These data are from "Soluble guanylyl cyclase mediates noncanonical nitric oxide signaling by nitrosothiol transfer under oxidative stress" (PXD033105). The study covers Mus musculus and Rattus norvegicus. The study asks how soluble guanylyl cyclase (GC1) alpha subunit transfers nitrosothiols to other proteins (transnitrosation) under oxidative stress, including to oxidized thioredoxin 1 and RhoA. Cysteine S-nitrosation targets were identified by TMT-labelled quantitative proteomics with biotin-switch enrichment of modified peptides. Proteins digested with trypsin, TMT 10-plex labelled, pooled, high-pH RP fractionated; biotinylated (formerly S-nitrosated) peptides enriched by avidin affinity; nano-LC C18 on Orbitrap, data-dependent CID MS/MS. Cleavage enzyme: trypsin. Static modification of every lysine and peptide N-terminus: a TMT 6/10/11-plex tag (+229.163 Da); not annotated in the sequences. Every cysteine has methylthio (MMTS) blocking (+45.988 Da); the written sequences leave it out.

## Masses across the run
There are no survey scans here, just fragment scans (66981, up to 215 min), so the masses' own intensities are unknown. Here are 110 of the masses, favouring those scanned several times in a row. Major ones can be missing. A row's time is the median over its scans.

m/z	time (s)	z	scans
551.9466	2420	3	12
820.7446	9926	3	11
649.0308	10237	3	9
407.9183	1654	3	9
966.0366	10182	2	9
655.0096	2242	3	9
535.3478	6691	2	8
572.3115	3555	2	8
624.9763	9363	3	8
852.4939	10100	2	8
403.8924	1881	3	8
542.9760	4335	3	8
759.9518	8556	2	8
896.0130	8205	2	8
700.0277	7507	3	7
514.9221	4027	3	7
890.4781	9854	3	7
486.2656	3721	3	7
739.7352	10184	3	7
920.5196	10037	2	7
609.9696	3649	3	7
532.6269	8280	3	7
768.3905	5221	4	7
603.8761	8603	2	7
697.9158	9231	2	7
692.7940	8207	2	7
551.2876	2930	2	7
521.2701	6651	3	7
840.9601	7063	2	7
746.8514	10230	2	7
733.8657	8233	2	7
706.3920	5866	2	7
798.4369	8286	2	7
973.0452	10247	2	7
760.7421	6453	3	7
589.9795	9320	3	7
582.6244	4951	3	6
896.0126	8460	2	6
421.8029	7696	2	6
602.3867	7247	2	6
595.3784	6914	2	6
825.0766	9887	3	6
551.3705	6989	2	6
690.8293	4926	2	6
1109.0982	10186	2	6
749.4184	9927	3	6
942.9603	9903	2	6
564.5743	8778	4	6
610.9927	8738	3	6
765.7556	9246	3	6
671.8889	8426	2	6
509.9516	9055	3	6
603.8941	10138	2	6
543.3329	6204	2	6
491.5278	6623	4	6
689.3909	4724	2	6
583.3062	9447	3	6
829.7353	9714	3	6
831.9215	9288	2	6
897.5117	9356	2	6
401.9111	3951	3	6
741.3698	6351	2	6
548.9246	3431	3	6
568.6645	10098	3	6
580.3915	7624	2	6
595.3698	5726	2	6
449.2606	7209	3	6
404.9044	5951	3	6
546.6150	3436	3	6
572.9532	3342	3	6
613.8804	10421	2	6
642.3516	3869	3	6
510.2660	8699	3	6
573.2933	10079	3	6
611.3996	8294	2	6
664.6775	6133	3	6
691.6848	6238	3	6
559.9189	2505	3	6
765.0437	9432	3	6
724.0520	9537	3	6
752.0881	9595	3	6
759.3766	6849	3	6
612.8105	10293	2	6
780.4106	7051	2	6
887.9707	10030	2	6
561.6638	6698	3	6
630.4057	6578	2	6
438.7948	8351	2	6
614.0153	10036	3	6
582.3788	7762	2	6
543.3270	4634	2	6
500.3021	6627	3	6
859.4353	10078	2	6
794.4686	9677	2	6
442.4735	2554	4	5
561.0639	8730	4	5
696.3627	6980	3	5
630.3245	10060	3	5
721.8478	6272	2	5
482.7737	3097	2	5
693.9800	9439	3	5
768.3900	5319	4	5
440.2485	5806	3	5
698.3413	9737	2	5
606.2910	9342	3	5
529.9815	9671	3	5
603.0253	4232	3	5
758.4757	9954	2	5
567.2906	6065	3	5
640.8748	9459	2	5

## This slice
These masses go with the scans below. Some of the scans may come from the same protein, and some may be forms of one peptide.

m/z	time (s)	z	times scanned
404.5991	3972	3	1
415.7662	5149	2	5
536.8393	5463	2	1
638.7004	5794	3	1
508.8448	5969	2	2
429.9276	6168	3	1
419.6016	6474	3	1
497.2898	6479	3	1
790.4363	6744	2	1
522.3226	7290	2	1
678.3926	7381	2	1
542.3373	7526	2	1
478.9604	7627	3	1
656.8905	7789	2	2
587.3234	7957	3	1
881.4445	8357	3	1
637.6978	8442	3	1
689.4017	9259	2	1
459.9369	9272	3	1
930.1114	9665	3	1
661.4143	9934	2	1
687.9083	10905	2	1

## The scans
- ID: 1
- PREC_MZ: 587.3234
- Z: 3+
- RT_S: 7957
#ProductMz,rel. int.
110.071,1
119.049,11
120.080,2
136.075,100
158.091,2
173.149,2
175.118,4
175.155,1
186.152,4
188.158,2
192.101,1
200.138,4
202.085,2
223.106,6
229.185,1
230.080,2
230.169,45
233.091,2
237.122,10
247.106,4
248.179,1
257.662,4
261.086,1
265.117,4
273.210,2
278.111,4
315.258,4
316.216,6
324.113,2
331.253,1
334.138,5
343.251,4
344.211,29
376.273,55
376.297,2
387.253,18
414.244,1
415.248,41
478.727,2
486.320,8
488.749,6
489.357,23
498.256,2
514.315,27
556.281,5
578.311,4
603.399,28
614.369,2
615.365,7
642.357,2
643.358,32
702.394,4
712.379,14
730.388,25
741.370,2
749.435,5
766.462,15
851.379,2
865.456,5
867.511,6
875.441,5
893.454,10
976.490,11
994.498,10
Rank 1: NAVESYTYNIK, high, 99%
From: Heat shock-related 70 kDa protein 2 (Hspa2, P14659, Rattus norvegicus)
Interpreted peaks: imm Y 136.075 | cleaved tag 230.169 | internal YT-CO 237.122 | internal YT-H2O 247.106 | internal YT 265.117 | internal YN 278.111 | a(1) 316.216 | b(1) 344.211 | y(1) 376.273 | a(2) 387.253 | b(2) 415.248 | a(3) 486.320 | y(2) 489.357 | b(3) 514.315 | y(3) 603.399 | a(4) 615.365 | b(4) 643.358 | a(5) 702.394 | b(5)-H2O 712.379 | b(5) 730.388 | y(4)-NH3 749.435 | y(4) 766.462 | a(6) 865.456 | y(5) 867.511 | b(6)-H2O 875.441 | b(6) 893.454 | b(7)-H2O 976.490 | b(7) 994.498

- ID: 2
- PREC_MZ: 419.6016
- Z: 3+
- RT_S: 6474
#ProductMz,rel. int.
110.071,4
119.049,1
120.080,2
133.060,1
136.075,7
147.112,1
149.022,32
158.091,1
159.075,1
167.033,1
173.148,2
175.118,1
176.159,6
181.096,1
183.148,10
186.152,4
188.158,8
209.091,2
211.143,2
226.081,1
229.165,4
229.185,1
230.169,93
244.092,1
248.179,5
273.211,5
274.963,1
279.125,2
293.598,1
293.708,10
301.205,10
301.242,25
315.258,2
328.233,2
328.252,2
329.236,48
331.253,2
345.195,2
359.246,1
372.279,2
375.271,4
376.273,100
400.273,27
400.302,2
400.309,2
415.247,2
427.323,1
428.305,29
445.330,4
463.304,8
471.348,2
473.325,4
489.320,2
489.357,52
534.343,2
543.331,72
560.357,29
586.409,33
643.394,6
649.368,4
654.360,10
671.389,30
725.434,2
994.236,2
Rank 1: VVDQPLK, high, 98%
From: Parafibromin (Cdc73, Q4V8C8, Rattus norvegicus)
Interpreted peaks: internal PL-CO 183.148 | internal PL 211.143 | cleaved tag 230.169 | internal DQ 244.092 | y(3)++ 293.708 | a(1) 301.242 | b(1) 329.236 | y(1)-NH3 359.246 | y(1) 376.273 | a(2) 400.309 | y(5)++ 415.247 | b(2) 428.305 | y(2)-H2O 471.348 | y(2) 489.357 | b(3) 543.331 | y(3) 586.409 | a(4) 643.394 | b(4)-NH3 654.360 | b(4) 671.389

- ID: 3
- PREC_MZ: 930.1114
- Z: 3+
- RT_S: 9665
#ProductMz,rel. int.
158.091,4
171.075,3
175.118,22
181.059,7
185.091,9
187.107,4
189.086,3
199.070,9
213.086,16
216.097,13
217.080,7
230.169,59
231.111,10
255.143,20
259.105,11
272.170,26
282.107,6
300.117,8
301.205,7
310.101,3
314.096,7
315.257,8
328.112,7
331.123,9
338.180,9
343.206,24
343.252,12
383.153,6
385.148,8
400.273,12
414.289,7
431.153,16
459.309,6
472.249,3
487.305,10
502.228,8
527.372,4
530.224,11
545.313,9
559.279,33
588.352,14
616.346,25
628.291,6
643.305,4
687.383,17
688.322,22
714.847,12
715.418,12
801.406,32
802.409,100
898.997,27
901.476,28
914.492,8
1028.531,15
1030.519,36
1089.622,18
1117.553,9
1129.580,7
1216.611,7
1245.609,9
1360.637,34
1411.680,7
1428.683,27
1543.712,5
Rank 1: LGSEADVESQDPDSTNLLESEAPR, high, 99%
From: E3 ubiquitin-protein ligase TRIM47 (Trim47, A6HKU0, Rattus norvegicus)
Interpreted peaks: y(1)-NH3 158.091 | internal ST-H2O 171.075 | y(1) 175.118 | internal DP-CO 185.091 | internal ST 189.086 | internal SE-H2O 199.070 | internal DP 213.086 | internal SQ 216.097 | internal SE 217.080 | cleaved tag 230.169 | y(2)-NH3 255.143 | y(2) 272.170 | internal PDS-H2O 282.107 | internal PDS 300.117 | a(1) 315.257 | internal DPD 328.112 | internal SQD 331.123 | y(3) 343.206 | b(1) 343.252 | b(2) 400.273 | a(3) 459.309 | y(4) 472.249 | b(3) 487.305 | y(5) 559.279 | a(4) 588.352 | b(4) 616.346 | internal PDSTNL 628.291 | b(5) 687.383 | y(6) 688.322 | y(13)++ 714.847 | y(7) 801.406 | b(6) 802.409 | b(7) 901.476 | y(8) 914.492 | y(9) 1028.531 | b(8) 1030.519 | b(9) 1117.553 | y(10) 1129.580 | y(11) 1216.611 | b(10) 1245.609 | b(11) 1360.637 | y(13) 1428.683 | y(14) 1543.712

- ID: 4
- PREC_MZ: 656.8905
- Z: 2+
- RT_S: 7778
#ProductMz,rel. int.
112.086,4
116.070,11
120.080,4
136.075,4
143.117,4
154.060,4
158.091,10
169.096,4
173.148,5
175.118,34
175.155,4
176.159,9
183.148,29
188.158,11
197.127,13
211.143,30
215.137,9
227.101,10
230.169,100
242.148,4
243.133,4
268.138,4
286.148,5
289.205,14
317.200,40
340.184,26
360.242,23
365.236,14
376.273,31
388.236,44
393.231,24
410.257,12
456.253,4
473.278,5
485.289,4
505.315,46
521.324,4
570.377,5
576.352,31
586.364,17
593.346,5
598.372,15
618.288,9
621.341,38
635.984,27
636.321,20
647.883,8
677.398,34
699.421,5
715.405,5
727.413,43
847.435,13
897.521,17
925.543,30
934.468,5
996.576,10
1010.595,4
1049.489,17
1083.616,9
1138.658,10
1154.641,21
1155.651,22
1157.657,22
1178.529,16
Rank 1: SAPLEIGLQR, high, 99%
From: Parafibromin (Cdc73, Q4V8C8, Rattus norvegicus)
Interpreted peaks: imm R-NH3 112.086 | y(1)-NH3 158.091 | y(1) 175.118 | cleaved tag 230.169 | y(2)-NH3 286.148 | a(1) 289.205 | b(1) 317.200 | internal PLE 340.184 | a(2) 360.242 | b(2) 388.236 | y(4)-NH3 456.253 | y(4) 473.278 | b(3) 485.289 | a(4) 570.377 | y(5) 586.364 | b(4) 598.372 | p-H2O++ 647.883 | a(5) 699.421 | y(6) 715.405 | b(5) 727.413 | b(7) 897.521 | y(8) 925.543 | y(9) 996.576 | b(8) 1010.595 | b(9) 1138.658

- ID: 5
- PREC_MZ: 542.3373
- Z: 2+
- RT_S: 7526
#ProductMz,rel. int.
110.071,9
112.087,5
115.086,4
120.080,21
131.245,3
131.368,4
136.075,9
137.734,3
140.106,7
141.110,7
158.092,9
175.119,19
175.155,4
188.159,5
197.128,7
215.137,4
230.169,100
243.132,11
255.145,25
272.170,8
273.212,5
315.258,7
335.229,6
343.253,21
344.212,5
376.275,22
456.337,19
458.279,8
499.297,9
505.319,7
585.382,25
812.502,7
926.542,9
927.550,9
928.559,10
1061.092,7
Rank 1: LIEINPR, fairly high, 95%
From: Carnosine synthase 1 (Carns1, Q6ZPS2, Mus musculus)
Interpreted peaks: imm R-NH3 112.087 | y(1)-NH3 158.092 | y(1) 175.119 | cleaved tag 230.169 | y(2)-NH3 255.145 | y(2) 272.170 | a(1) 315.258 | b(1) 343.253 | b(2) 456.337 | y(4) 499.297 | b(3) 585.382 | b(5) 812.502

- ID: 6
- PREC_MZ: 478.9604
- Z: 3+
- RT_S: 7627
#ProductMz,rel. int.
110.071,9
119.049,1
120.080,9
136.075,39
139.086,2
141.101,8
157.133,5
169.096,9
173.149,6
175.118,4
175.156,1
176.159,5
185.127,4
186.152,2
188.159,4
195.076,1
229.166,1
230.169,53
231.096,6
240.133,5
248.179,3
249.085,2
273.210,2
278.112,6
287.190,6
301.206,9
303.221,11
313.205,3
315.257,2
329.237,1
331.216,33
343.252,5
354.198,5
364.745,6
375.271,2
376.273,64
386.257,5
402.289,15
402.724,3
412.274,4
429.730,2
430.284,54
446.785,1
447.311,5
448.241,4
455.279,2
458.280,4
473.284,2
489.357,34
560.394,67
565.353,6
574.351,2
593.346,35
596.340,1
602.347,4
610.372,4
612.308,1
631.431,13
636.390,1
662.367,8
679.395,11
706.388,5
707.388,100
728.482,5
Rank 1: TVYNPAALK, high, 99%
From: RNA-binding protein 26 (Rbm26, Q6NZN0, Mus musculus)
Interpreted peaks: imm Y 136.075 | internal PA-CO 141.101 | internal AL-CO 157.133 | internal PA 169.096 | internal AL 185.127 | cleaved tag 230.169 | internal PAA 240.133 | internal YN 278.112 | a(1) 303.221 | b(1) 331.216 | y(5)++ 364.745 | y(1) 376.273 | a(2) 402.289 | b(2)-H2O 412.274 | b(2) 430.284 | p-NH3+++ 473.284 | y(2) 489.357 | y(3) 560.394 | a(3) 565.353 | b(3) 593.346 | y(4) 631.431 | a(4) 679.395 | b(4) 707.388 | y(5) 728.482

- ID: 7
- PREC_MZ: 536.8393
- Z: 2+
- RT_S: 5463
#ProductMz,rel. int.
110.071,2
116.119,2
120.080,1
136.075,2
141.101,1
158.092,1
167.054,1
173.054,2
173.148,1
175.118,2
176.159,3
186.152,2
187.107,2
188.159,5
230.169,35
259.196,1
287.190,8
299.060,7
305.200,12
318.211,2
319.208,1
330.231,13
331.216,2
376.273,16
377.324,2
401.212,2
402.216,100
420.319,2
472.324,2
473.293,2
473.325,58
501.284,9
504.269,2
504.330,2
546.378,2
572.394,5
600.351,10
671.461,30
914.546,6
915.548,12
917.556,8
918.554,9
Rank 1: unassigned

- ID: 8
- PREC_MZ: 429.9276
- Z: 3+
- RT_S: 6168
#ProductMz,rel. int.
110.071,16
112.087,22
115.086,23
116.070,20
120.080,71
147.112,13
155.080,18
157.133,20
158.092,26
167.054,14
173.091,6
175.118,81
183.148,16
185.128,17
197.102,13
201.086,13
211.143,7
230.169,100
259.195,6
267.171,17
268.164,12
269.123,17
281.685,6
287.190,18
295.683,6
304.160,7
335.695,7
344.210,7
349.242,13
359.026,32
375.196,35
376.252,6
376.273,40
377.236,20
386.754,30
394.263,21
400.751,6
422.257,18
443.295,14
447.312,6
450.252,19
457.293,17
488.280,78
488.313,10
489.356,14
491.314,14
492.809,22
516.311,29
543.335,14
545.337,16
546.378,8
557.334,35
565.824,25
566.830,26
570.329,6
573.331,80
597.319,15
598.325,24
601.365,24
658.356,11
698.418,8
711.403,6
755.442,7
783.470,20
Rank 1: FRGPLLAER, high, 99%
From: Ubiquitin carboxyl-terminal hydrolase CYLD (Cyld, Q66H62, Rattus norvegicus)
Interpreted peaks: imm R-NH3 112.087 | imm F 120.080 | internal GP 155.080 | internal LA-CO 157.133 | y(1)-NH3 158.092 | internal AE-CO 173.091 | y(1) 175.118 | internal PL-CO 183.148 | internal LA 185.128 | internal AE 201.086 | internal PL 211.143 | cleaved tag 230.169 | b(2)++ 267.171 | internal GPL 268.164 | b(3)++ 295.683 | y(2) 304.160 | b(4)-NH3++ 335.695 | b(4)++ 344.210 | a(1) 349.242 | y(3) 375.196 | b(1) 377.236 | b(5)++ 400.751 | b(6)++ 457.293 | y(4) 488.280 | b(7)++ 492.809 | b(2)-NH3 516.311 | b(8)++ 557.334 | b(3)-NH3 573.331 | y(5) 601.365 | y(6) 698.418 | y(7) 755.442 | b(5)-NH3 783.470

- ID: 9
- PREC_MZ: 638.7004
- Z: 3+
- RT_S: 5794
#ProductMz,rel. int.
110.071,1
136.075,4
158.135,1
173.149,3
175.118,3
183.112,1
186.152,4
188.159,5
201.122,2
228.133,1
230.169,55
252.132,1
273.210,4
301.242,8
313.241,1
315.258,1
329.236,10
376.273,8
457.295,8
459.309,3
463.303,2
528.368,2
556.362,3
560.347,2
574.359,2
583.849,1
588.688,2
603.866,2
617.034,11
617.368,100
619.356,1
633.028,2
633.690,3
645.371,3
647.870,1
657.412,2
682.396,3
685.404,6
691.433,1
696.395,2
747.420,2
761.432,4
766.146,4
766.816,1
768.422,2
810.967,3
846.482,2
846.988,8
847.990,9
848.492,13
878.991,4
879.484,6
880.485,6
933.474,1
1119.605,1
Rank 1: VQVEYKGEM[Oxidation]K, high, 99%
From: Heat shock-related 70 kDa protein 2 (Hspa2, P14659, Rattus norvegicus)
Interpreted peaks: imm Y 136.075 | cleaved tag 230.169 | a(1) 301.242 | b(1) 329.236 | y(1) 376.273 | b(2) 457.295 | y(2)-CH4SO 459.309 | a(3) 528.368 | b(3) 556.362 | p-CH4SO+++ 617.368 | p-NH3+++ 633.028 | y(4)-CH4SO 645.371 | a(4) 657.412 | b(4) 685.404 | b(8)++ 696.395

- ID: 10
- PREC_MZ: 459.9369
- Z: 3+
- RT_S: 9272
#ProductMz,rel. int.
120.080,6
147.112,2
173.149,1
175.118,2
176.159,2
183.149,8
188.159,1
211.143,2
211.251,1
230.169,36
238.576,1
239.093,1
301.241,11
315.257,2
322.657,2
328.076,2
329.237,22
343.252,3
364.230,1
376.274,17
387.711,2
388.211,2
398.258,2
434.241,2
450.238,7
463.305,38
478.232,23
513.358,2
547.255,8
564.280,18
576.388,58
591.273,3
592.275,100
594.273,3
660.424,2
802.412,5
Rank 1: VCNPIISK, high, 99%
From: Heat shock-related 70 kDa protein 2 (Hspa2, P14659, Rattus norvegicus)
Interpreted peaks: internal PI-CO 183.149 | internal PI 211.143 | cleaved tag 230.169 | a(1) 301.241 | b(1) 329.237 | y(1) 376.274 | a(2) 450.238 | y(2) 463.305 | b(2) 478.232 | a(3) 564.280 | y(3) 576.388 | b(3) 592.275 | b(5) 802.412

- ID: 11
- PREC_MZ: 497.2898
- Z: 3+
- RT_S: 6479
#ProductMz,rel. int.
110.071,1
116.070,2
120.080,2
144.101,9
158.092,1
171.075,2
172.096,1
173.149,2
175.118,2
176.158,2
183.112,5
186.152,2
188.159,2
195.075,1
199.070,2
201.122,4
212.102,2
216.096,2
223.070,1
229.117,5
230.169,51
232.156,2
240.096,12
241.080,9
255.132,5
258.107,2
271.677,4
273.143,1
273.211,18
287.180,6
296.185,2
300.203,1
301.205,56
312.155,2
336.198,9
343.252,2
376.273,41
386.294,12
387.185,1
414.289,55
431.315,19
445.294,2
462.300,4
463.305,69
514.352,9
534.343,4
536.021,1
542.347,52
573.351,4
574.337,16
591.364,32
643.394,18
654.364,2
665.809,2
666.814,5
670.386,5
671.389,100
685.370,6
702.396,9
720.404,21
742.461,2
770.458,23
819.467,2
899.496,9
Rank 1: ALQEVEQSK, high, 99%
From: E3 ubiquitin-protein ligase TRIM47 (Trim47, A6HKU0, Rattus norvegicus)
Interpreted peaks: internal EV-CO 201.122 | internal QS 216.096 | internal EV 229.117 | cleaved tag 230.169 | y(2)++ 232.156 | internal QE-H2O 240.096 | internal QE 258.107 | a(1) 273.211 | y(3)-H2O++ 287.180 | y(3)++ 296.185 | b(1) 301.205 | y(1) 376.273 | a(2) 386.294 | b(2) 414.289 | y(2)-H2O 445.294 | y(2) 463.305 | a(3) 514.352 | b(3) 542.347 | y(3)-H2O 573.351 | y(3)-NH3 574.337 | y(3) 591.364 | a(4) 643.394 | b(4)-NH3 654.364 | b(4) 671.389 | y(4)-H2O 702.396 | y(4) 720.404 | a(5) 742.461 | b(5) 770.458 | y(5) 819.467 | b(6) 899.496

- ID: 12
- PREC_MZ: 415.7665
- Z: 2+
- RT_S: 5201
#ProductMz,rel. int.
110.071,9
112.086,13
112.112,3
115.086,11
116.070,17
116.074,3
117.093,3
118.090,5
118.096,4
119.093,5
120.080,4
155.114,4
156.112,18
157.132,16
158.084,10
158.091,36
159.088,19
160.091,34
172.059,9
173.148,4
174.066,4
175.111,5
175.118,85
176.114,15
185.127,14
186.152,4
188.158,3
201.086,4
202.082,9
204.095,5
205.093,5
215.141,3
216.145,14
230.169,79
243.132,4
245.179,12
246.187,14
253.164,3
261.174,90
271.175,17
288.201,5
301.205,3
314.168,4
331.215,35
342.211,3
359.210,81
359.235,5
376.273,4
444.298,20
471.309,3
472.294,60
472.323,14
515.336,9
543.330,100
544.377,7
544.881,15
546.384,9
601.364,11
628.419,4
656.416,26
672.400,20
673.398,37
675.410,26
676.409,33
Rank 1: no peptide assigned

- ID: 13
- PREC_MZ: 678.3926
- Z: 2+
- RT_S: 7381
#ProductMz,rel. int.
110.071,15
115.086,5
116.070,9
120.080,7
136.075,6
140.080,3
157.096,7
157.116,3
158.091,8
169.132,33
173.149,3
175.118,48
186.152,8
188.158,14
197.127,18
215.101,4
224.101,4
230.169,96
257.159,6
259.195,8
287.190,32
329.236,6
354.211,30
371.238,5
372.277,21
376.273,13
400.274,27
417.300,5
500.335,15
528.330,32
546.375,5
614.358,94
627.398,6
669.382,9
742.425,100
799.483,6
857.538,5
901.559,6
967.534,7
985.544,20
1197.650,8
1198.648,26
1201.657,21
Rank 1: GLQVDVGSPVR, high, 99%
From: Ubiquitin carboxyl-terminal hydrolase CYLD (Cyld, Q66H62, Rattus norvegicus)
Interpreted peaks: internal VG 157.096 | y(1)-NH3 158.091 | internal PV-CO 169.132 | y(1) 175.118 | internal PV 197.127 | internal VD 215.101 | cleaved tag 230.169 | y(2)-NH3 257.159 | a(1) 259.195 | b(1) 287.190 | y(3)-NH3 354.211 | y(3) 371.238 | a(2) 372.277 | b(2) 400.274 | a(3) 500.335 | b(3) 528.330 | y(6) 614.358 | b(4) 627.398 | p-H2O++ 669.382 | b(5) 742.425 | b(8)-H2O 967.534 | b(8) 985.544

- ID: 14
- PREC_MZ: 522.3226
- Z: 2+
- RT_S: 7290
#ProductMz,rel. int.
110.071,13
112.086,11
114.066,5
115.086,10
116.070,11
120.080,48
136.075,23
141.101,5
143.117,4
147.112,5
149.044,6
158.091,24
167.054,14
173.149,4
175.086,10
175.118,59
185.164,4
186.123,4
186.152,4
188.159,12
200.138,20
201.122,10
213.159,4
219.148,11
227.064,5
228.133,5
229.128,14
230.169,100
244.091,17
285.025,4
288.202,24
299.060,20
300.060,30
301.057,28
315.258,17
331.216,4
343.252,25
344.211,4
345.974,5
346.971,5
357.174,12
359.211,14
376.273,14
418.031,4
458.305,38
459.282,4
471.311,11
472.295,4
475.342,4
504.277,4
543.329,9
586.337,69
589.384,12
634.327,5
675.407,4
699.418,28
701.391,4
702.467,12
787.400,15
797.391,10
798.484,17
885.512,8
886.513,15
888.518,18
Rank 1: IQDLVAR, fairly high, 85%; alternatively LGADLLGR, very low, 10%
More than one sequence is compatible with the scan.
From: Pleckstrin homology domain-containing family O member 1 (Plekho1, Q5BJM5, Rattus norvegicus)
Interpreted peaks, assuming the first: imm R-NH3 112.086 | y(1)-NH3 158.091 | y(1) 175.118 | y(2)-NH3 229.128 | cleaved tag 230.169 | a(1) 315.258 | b(1) 343.252 | internal QDL 357.174 | y(4) 458.305 | b(2) 471.311 | b(3) 586.337 | b(4) 699.418 | y(6) 701.391 | b(5) 798.484

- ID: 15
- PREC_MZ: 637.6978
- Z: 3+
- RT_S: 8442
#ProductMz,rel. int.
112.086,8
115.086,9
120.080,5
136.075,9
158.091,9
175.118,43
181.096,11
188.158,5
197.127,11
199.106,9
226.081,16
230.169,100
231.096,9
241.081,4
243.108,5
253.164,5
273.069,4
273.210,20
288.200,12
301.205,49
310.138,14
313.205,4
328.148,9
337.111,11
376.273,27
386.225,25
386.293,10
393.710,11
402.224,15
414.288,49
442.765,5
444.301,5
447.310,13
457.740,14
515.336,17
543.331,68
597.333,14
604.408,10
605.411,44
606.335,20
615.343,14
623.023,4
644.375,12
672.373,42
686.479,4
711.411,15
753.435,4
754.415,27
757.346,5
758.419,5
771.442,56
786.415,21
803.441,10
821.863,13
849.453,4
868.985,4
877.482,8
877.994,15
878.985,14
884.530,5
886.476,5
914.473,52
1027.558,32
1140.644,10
Rank 1: ALEENQLIPTELRR, high, 99%
From: U3 small nucleolar ribonucleoprotein protein IMP4 (Imp4, Q5PQR5, Rattus norvegicus)
Interpreted peaks: imm R-NH3 112.086 | y(1)-NH3 158.091 | y(1) 175.118 | internal PT-H2O 181.096 | internal PT 199.106 | cleaved tag 230.169 | internal TE 231.096 | internal NQ 243.108 | a(1) 273.210 | b(1) 301.205 | internal PTE-H2O 310.138 | internal PTE 328.148 | y(6)++ 386.225 | a(2) 386.293 | b(2) 414.288 | y(7)++ 442.765 | y(3) 444.301 | a(3) 515.336 | b(3) 543.331 | internal PTELR 597.333 | a(4) 644.375 | b(4) 672.373 | y(6)-H2O 753.435 | y(6)-NH3 754.415 | a(5) 758.419 | y(6) 771.442 | b(5) 786.415 | b(13)++ 868.985 | y(7) 884.530 | a(6) 886.476 | b(6) 914.473 | b(7) 1027.558 | b(8) 1140.644

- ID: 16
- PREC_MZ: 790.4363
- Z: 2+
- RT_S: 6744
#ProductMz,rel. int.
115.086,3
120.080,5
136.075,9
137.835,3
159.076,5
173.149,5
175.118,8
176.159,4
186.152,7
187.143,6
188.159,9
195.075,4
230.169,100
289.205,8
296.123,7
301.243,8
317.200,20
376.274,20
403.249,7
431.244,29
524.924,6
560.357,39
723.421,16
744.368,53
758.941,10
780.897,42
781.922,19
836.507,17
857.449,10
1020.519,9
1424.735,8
Rank 1: SNPTDIYPSK, high, 99%
From: Tuberin (Tsc2, P49816, Rattus norvegicus)
Interpreted peaks: imm Y 136.075 | cleaved tag 230.169 | a(1) 289.205 | b(1) 317.200 | y(1) 376.274 | a(2) 403.249 | b(2) 431.244 | y(3) 560.357 | y(4) 723.421 | b(5) 744.368 | p-NH3++ 781.922 | y(5) 836.507 | b(6) 857.449 | b(7) 1020.519

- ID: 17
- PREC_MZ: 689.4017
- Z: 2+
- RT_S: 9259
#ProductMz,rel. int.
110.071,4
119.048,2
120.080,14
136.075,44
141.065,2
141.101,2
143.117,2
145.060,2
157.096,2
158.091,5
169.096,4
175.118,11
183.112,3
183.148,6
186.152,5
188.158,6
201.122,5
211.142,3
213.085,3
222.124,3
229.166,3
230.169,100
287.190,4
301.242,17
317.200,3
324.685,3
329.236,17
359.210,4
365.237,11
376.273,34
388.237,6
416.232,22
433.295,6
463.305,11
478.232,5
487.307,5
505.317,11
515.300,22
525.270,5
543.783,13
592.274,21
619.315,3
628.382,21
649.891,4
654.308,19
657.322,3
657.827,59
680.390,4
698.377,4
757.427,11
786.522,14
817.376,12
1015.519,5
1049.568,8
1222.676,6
Same neutral mass as scan 10, in a different charge state and at about the same time. Recurring here: scan 10's b(1), b(2), b(3), y(1) and y(2).
Rank 1: VCNPIISK, high, 98%
From: Heat shock-related 70 kDa protein 2 (Hspa2, P14659, Rattus norvegicus)
Interpreted peaks: cleaved tag 230.169 | a(1) 301.242 | b(1) 329.236 | y(1) 376.273 | y(2) 463.305 | b(2) 478.232 | b(3) 592.274 | p-H2O++ 680.390 | y(5) 786.522 | y(7) 1049.568

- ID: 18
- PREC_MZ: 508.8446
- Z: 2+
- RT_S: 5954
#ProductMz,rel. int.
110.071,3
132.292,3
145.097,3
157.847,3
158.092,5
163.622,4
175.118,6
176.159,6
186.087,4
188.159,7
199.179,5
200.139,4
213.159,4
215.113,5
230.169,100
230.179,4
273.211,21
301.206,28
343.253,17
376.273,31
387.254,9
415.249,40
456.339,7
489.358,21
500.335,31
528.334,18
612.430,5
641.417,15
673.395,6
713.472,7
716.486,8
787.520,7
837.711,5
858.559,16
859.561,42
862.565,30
Rank 1: none found

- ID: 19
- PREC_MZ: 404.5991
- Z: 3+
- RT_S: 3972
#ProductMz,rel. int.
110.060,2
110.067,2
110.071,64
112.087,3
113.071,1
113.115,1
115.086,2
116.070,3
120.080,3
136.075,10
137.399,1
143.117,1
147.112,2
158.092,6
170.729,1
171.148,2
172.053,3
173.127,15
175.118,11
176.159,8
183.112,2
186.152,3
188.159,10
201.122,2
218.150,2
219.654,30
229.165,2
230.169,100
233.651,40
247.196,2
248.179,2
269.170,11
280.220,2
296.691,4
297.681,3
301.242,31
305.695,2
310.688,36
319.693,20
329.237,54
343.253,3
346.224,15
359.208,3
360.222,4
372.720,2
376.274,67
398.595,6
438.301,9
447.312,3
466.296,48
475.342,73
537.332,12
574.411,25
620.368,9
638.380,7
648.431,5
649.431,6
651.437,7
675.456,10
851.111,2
Rank 1: VHATVVK, high, 99%
From: Nuclear factor interleukin-3-regulated protein (Nfil3, Q6IMZ0, Rattus norvegicus)
Interpreted peaks: imm H 110.071 | internal TV-CO 173.127 | internal TV-H2O 183.112 | internal TV 201.122 | cleaved tag 230.169 | b(2)++ 233.651 | b(3)++ 269.170 | a(1) 301.242 | b(4)-H2O++ 310.688 | b(4)++ 319.693 | b(1) 329.237 | b(5)-H2O++ 360.222 | y(1) 376.274 | p-H2O+++ 398.595 | a(2) 438.301 | b(2) 466.296 | y(2) 475.342 | b(3) 537.332 | y(3) 574.411 | b(4)-H2O 620.368 | b(4) 638.380 | y(4) 675.456

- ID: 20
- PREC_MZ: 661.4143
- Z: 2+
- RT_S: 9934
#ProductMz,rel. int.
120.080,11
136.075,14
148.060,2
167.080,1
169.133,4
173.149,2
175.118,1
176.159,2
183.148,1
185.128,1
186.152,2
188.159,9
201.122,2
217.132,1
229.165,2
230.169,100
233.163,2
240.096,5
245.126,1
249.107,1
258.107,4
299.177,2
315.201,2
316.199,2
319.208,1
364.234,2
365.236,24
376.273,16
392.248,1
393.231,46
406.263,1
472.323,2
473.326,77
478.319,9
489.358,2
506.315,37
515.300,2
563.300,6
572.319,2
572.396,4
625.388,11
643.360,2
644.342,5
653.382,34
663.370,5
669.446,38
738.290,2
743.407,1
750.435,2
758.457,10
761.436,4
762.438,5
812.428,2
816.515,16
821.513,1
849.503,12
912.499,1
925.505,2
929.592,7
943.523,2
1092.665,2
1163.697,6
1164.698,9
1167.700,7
Rank 1: YLFPVPK, high, 99%
From: U3 small nucleolar ribonucleoprotein protein IMP4 (Imp4, Q5PQR5, Rattus norvegicus)
Interpreted peaks: imm F 120.080 | imm Y 136.075 | internal FP-CO 217.132 | cleaved tag 230.169 | internal FP 245.126 | a(1) 365.236 | y(1) 376.273 | b(1) 393.231 | y(2) 473.326 | a(2) 478.319 | b(2) 506.315 | y(3) 572.396 | a(3) 625.388 | b(3) 653.382 | y(4) 669.446 | b(4) 750.435 | y(5) 816.515 | a(5) 821.513 | b(5) 849.503 | y(6) 929.592

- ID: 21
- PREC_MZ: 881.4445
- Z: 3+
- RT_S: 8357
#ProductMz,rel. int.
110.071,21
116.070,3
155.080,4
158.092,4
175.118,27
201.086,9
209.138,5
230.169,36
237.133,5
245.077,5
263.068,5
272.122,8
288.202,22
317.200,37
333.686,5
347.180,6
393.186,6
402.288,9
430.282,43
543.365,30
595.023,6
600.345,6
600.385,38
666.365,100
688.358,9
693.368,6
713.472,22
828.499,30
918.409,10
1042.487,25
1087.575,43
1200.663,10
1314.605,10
Rank 1: SLLGLDSGDLQGGSASSSDPGTHVR, high, 99%
From: Tuberin (Tsc2, P49816, Rattus norvegicus)
Interpreted peaks: imm H 110.071 | internal PG 155.080 | y(1)-NH3 158.092 | y(1) 175.118 | internal HV-CO 209.138 | cleaved tag 230.169 | internal HV 237.133 | b(1) 317.200 | y(6)++ 333.686 | internal PGTH 393.186 | a(2) 402.288 | b(2) 430.282 | b(3) 543.365 | b(4) 600.385 | y(6) 666.365 | b(5) 713.472 | b(6) 828.499 | y(10) 1042.487 | b(9) 1087.575 | b(10) 1200.663 | y(14) 1314.605

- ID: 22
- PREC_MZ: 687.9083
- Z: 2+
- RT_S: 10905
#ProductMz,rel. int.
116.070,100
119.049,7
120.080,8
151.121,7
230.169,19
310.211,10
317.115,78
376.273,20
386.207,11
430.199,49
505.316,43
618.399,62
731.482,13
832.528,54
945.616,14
Rank 1: no peptide assigned

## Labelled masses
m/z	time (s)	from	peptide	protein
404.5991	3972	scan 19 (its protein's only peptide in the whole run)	VHATVVK	Nfil3 (rests on one peptide)
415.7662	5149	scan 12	unknown	-
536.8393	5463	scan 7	unknown	-
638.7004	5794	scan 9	VQVEYKGEM[Oxidation]K	Hspa2
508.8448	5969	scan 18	unknown	-
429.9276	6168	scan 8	FRGPLLAER	Cyld
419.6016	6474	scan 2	VVDQPLK	Cdc73
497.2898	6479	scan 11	ALQEVEQSK	Trim47
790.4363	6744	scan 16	SNPTDIYPSK	Tsc2
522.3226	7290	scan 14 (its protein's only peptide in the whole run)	IQDLVAR	Plekho1 (rests on one peptide)
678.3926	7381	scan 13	GLQVDVGSPVR	Cyld
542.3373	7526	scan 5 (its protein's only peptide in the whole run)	LIEINPR	Carns1 (rests on one peptide)
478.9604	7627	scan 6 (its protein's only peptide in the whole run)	TVYNPAALK	Rbm26 (rests on one peptide)
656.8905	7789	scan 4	SAPLEIGLQR	Cdc73
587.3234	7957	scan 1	NAVESYTYNIK	Hspa2
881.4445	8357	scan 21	SLLGLDSGDLQGGSASSSDPGTHVR	Tsc2
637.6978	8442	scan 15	ALEENQLIPTELRR	Imp4
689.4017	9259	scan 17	VCNPIISK	Hspa2
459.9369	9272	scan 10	VCNPIISK	Hspa2
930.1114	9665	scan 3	LGSEADVESQDPDSTNLLESEAPR	Trim47
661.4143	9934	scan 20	YLFPVPK	Imp4
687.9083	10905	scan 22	unknown	-

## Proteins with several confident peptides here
- Scans 1, 9, 10 and 17: 3 peptides of Heat shock-related 70 kDa protein 2 (Hspa2, P14659, Rattus norvegicus). These scans cover residues 104-113, 543-553 and 605-612 of its 633 residues.
- Scans 2 and 4: 2 peptides of Parafibromin (Cdc73, Q4V8C8, Rattus norvegicus). These scans cover residues 111-120 and 427-433 of its 531 residues.
- Scans 3 and 11: 2 peptides of E3 ubiquitin-protein ligase TRIM47 (Trim47, A6HKU0, Rattus norvegicus). These scans cover residues 226-234 and 401-424 of its 642 residues.
- Scans 8 and 13: 2 peptides of Ubiquitin carboxyl-terminal hydrolase CYLD (Cyld, Q66H62, Rattus norvegicus). These scans cover residues 122-132 and 148-156 of its 953 residues.
- Scans 15 and 20: 2 peptides of U3 small nucleolar ribonucleoprotein protein IMP4 (Imp4, Q5PQR5, Rattus norvegicus). These scans cover residues 35-48 and 205-211 of its 291 residues.
- Scans 16 and 21: 2 peptides of Tuberin (Tsc2, P49816, Rattus norvegicus). These scans cover residues 1079-1103 and 1732-1741 of its 1809 residues.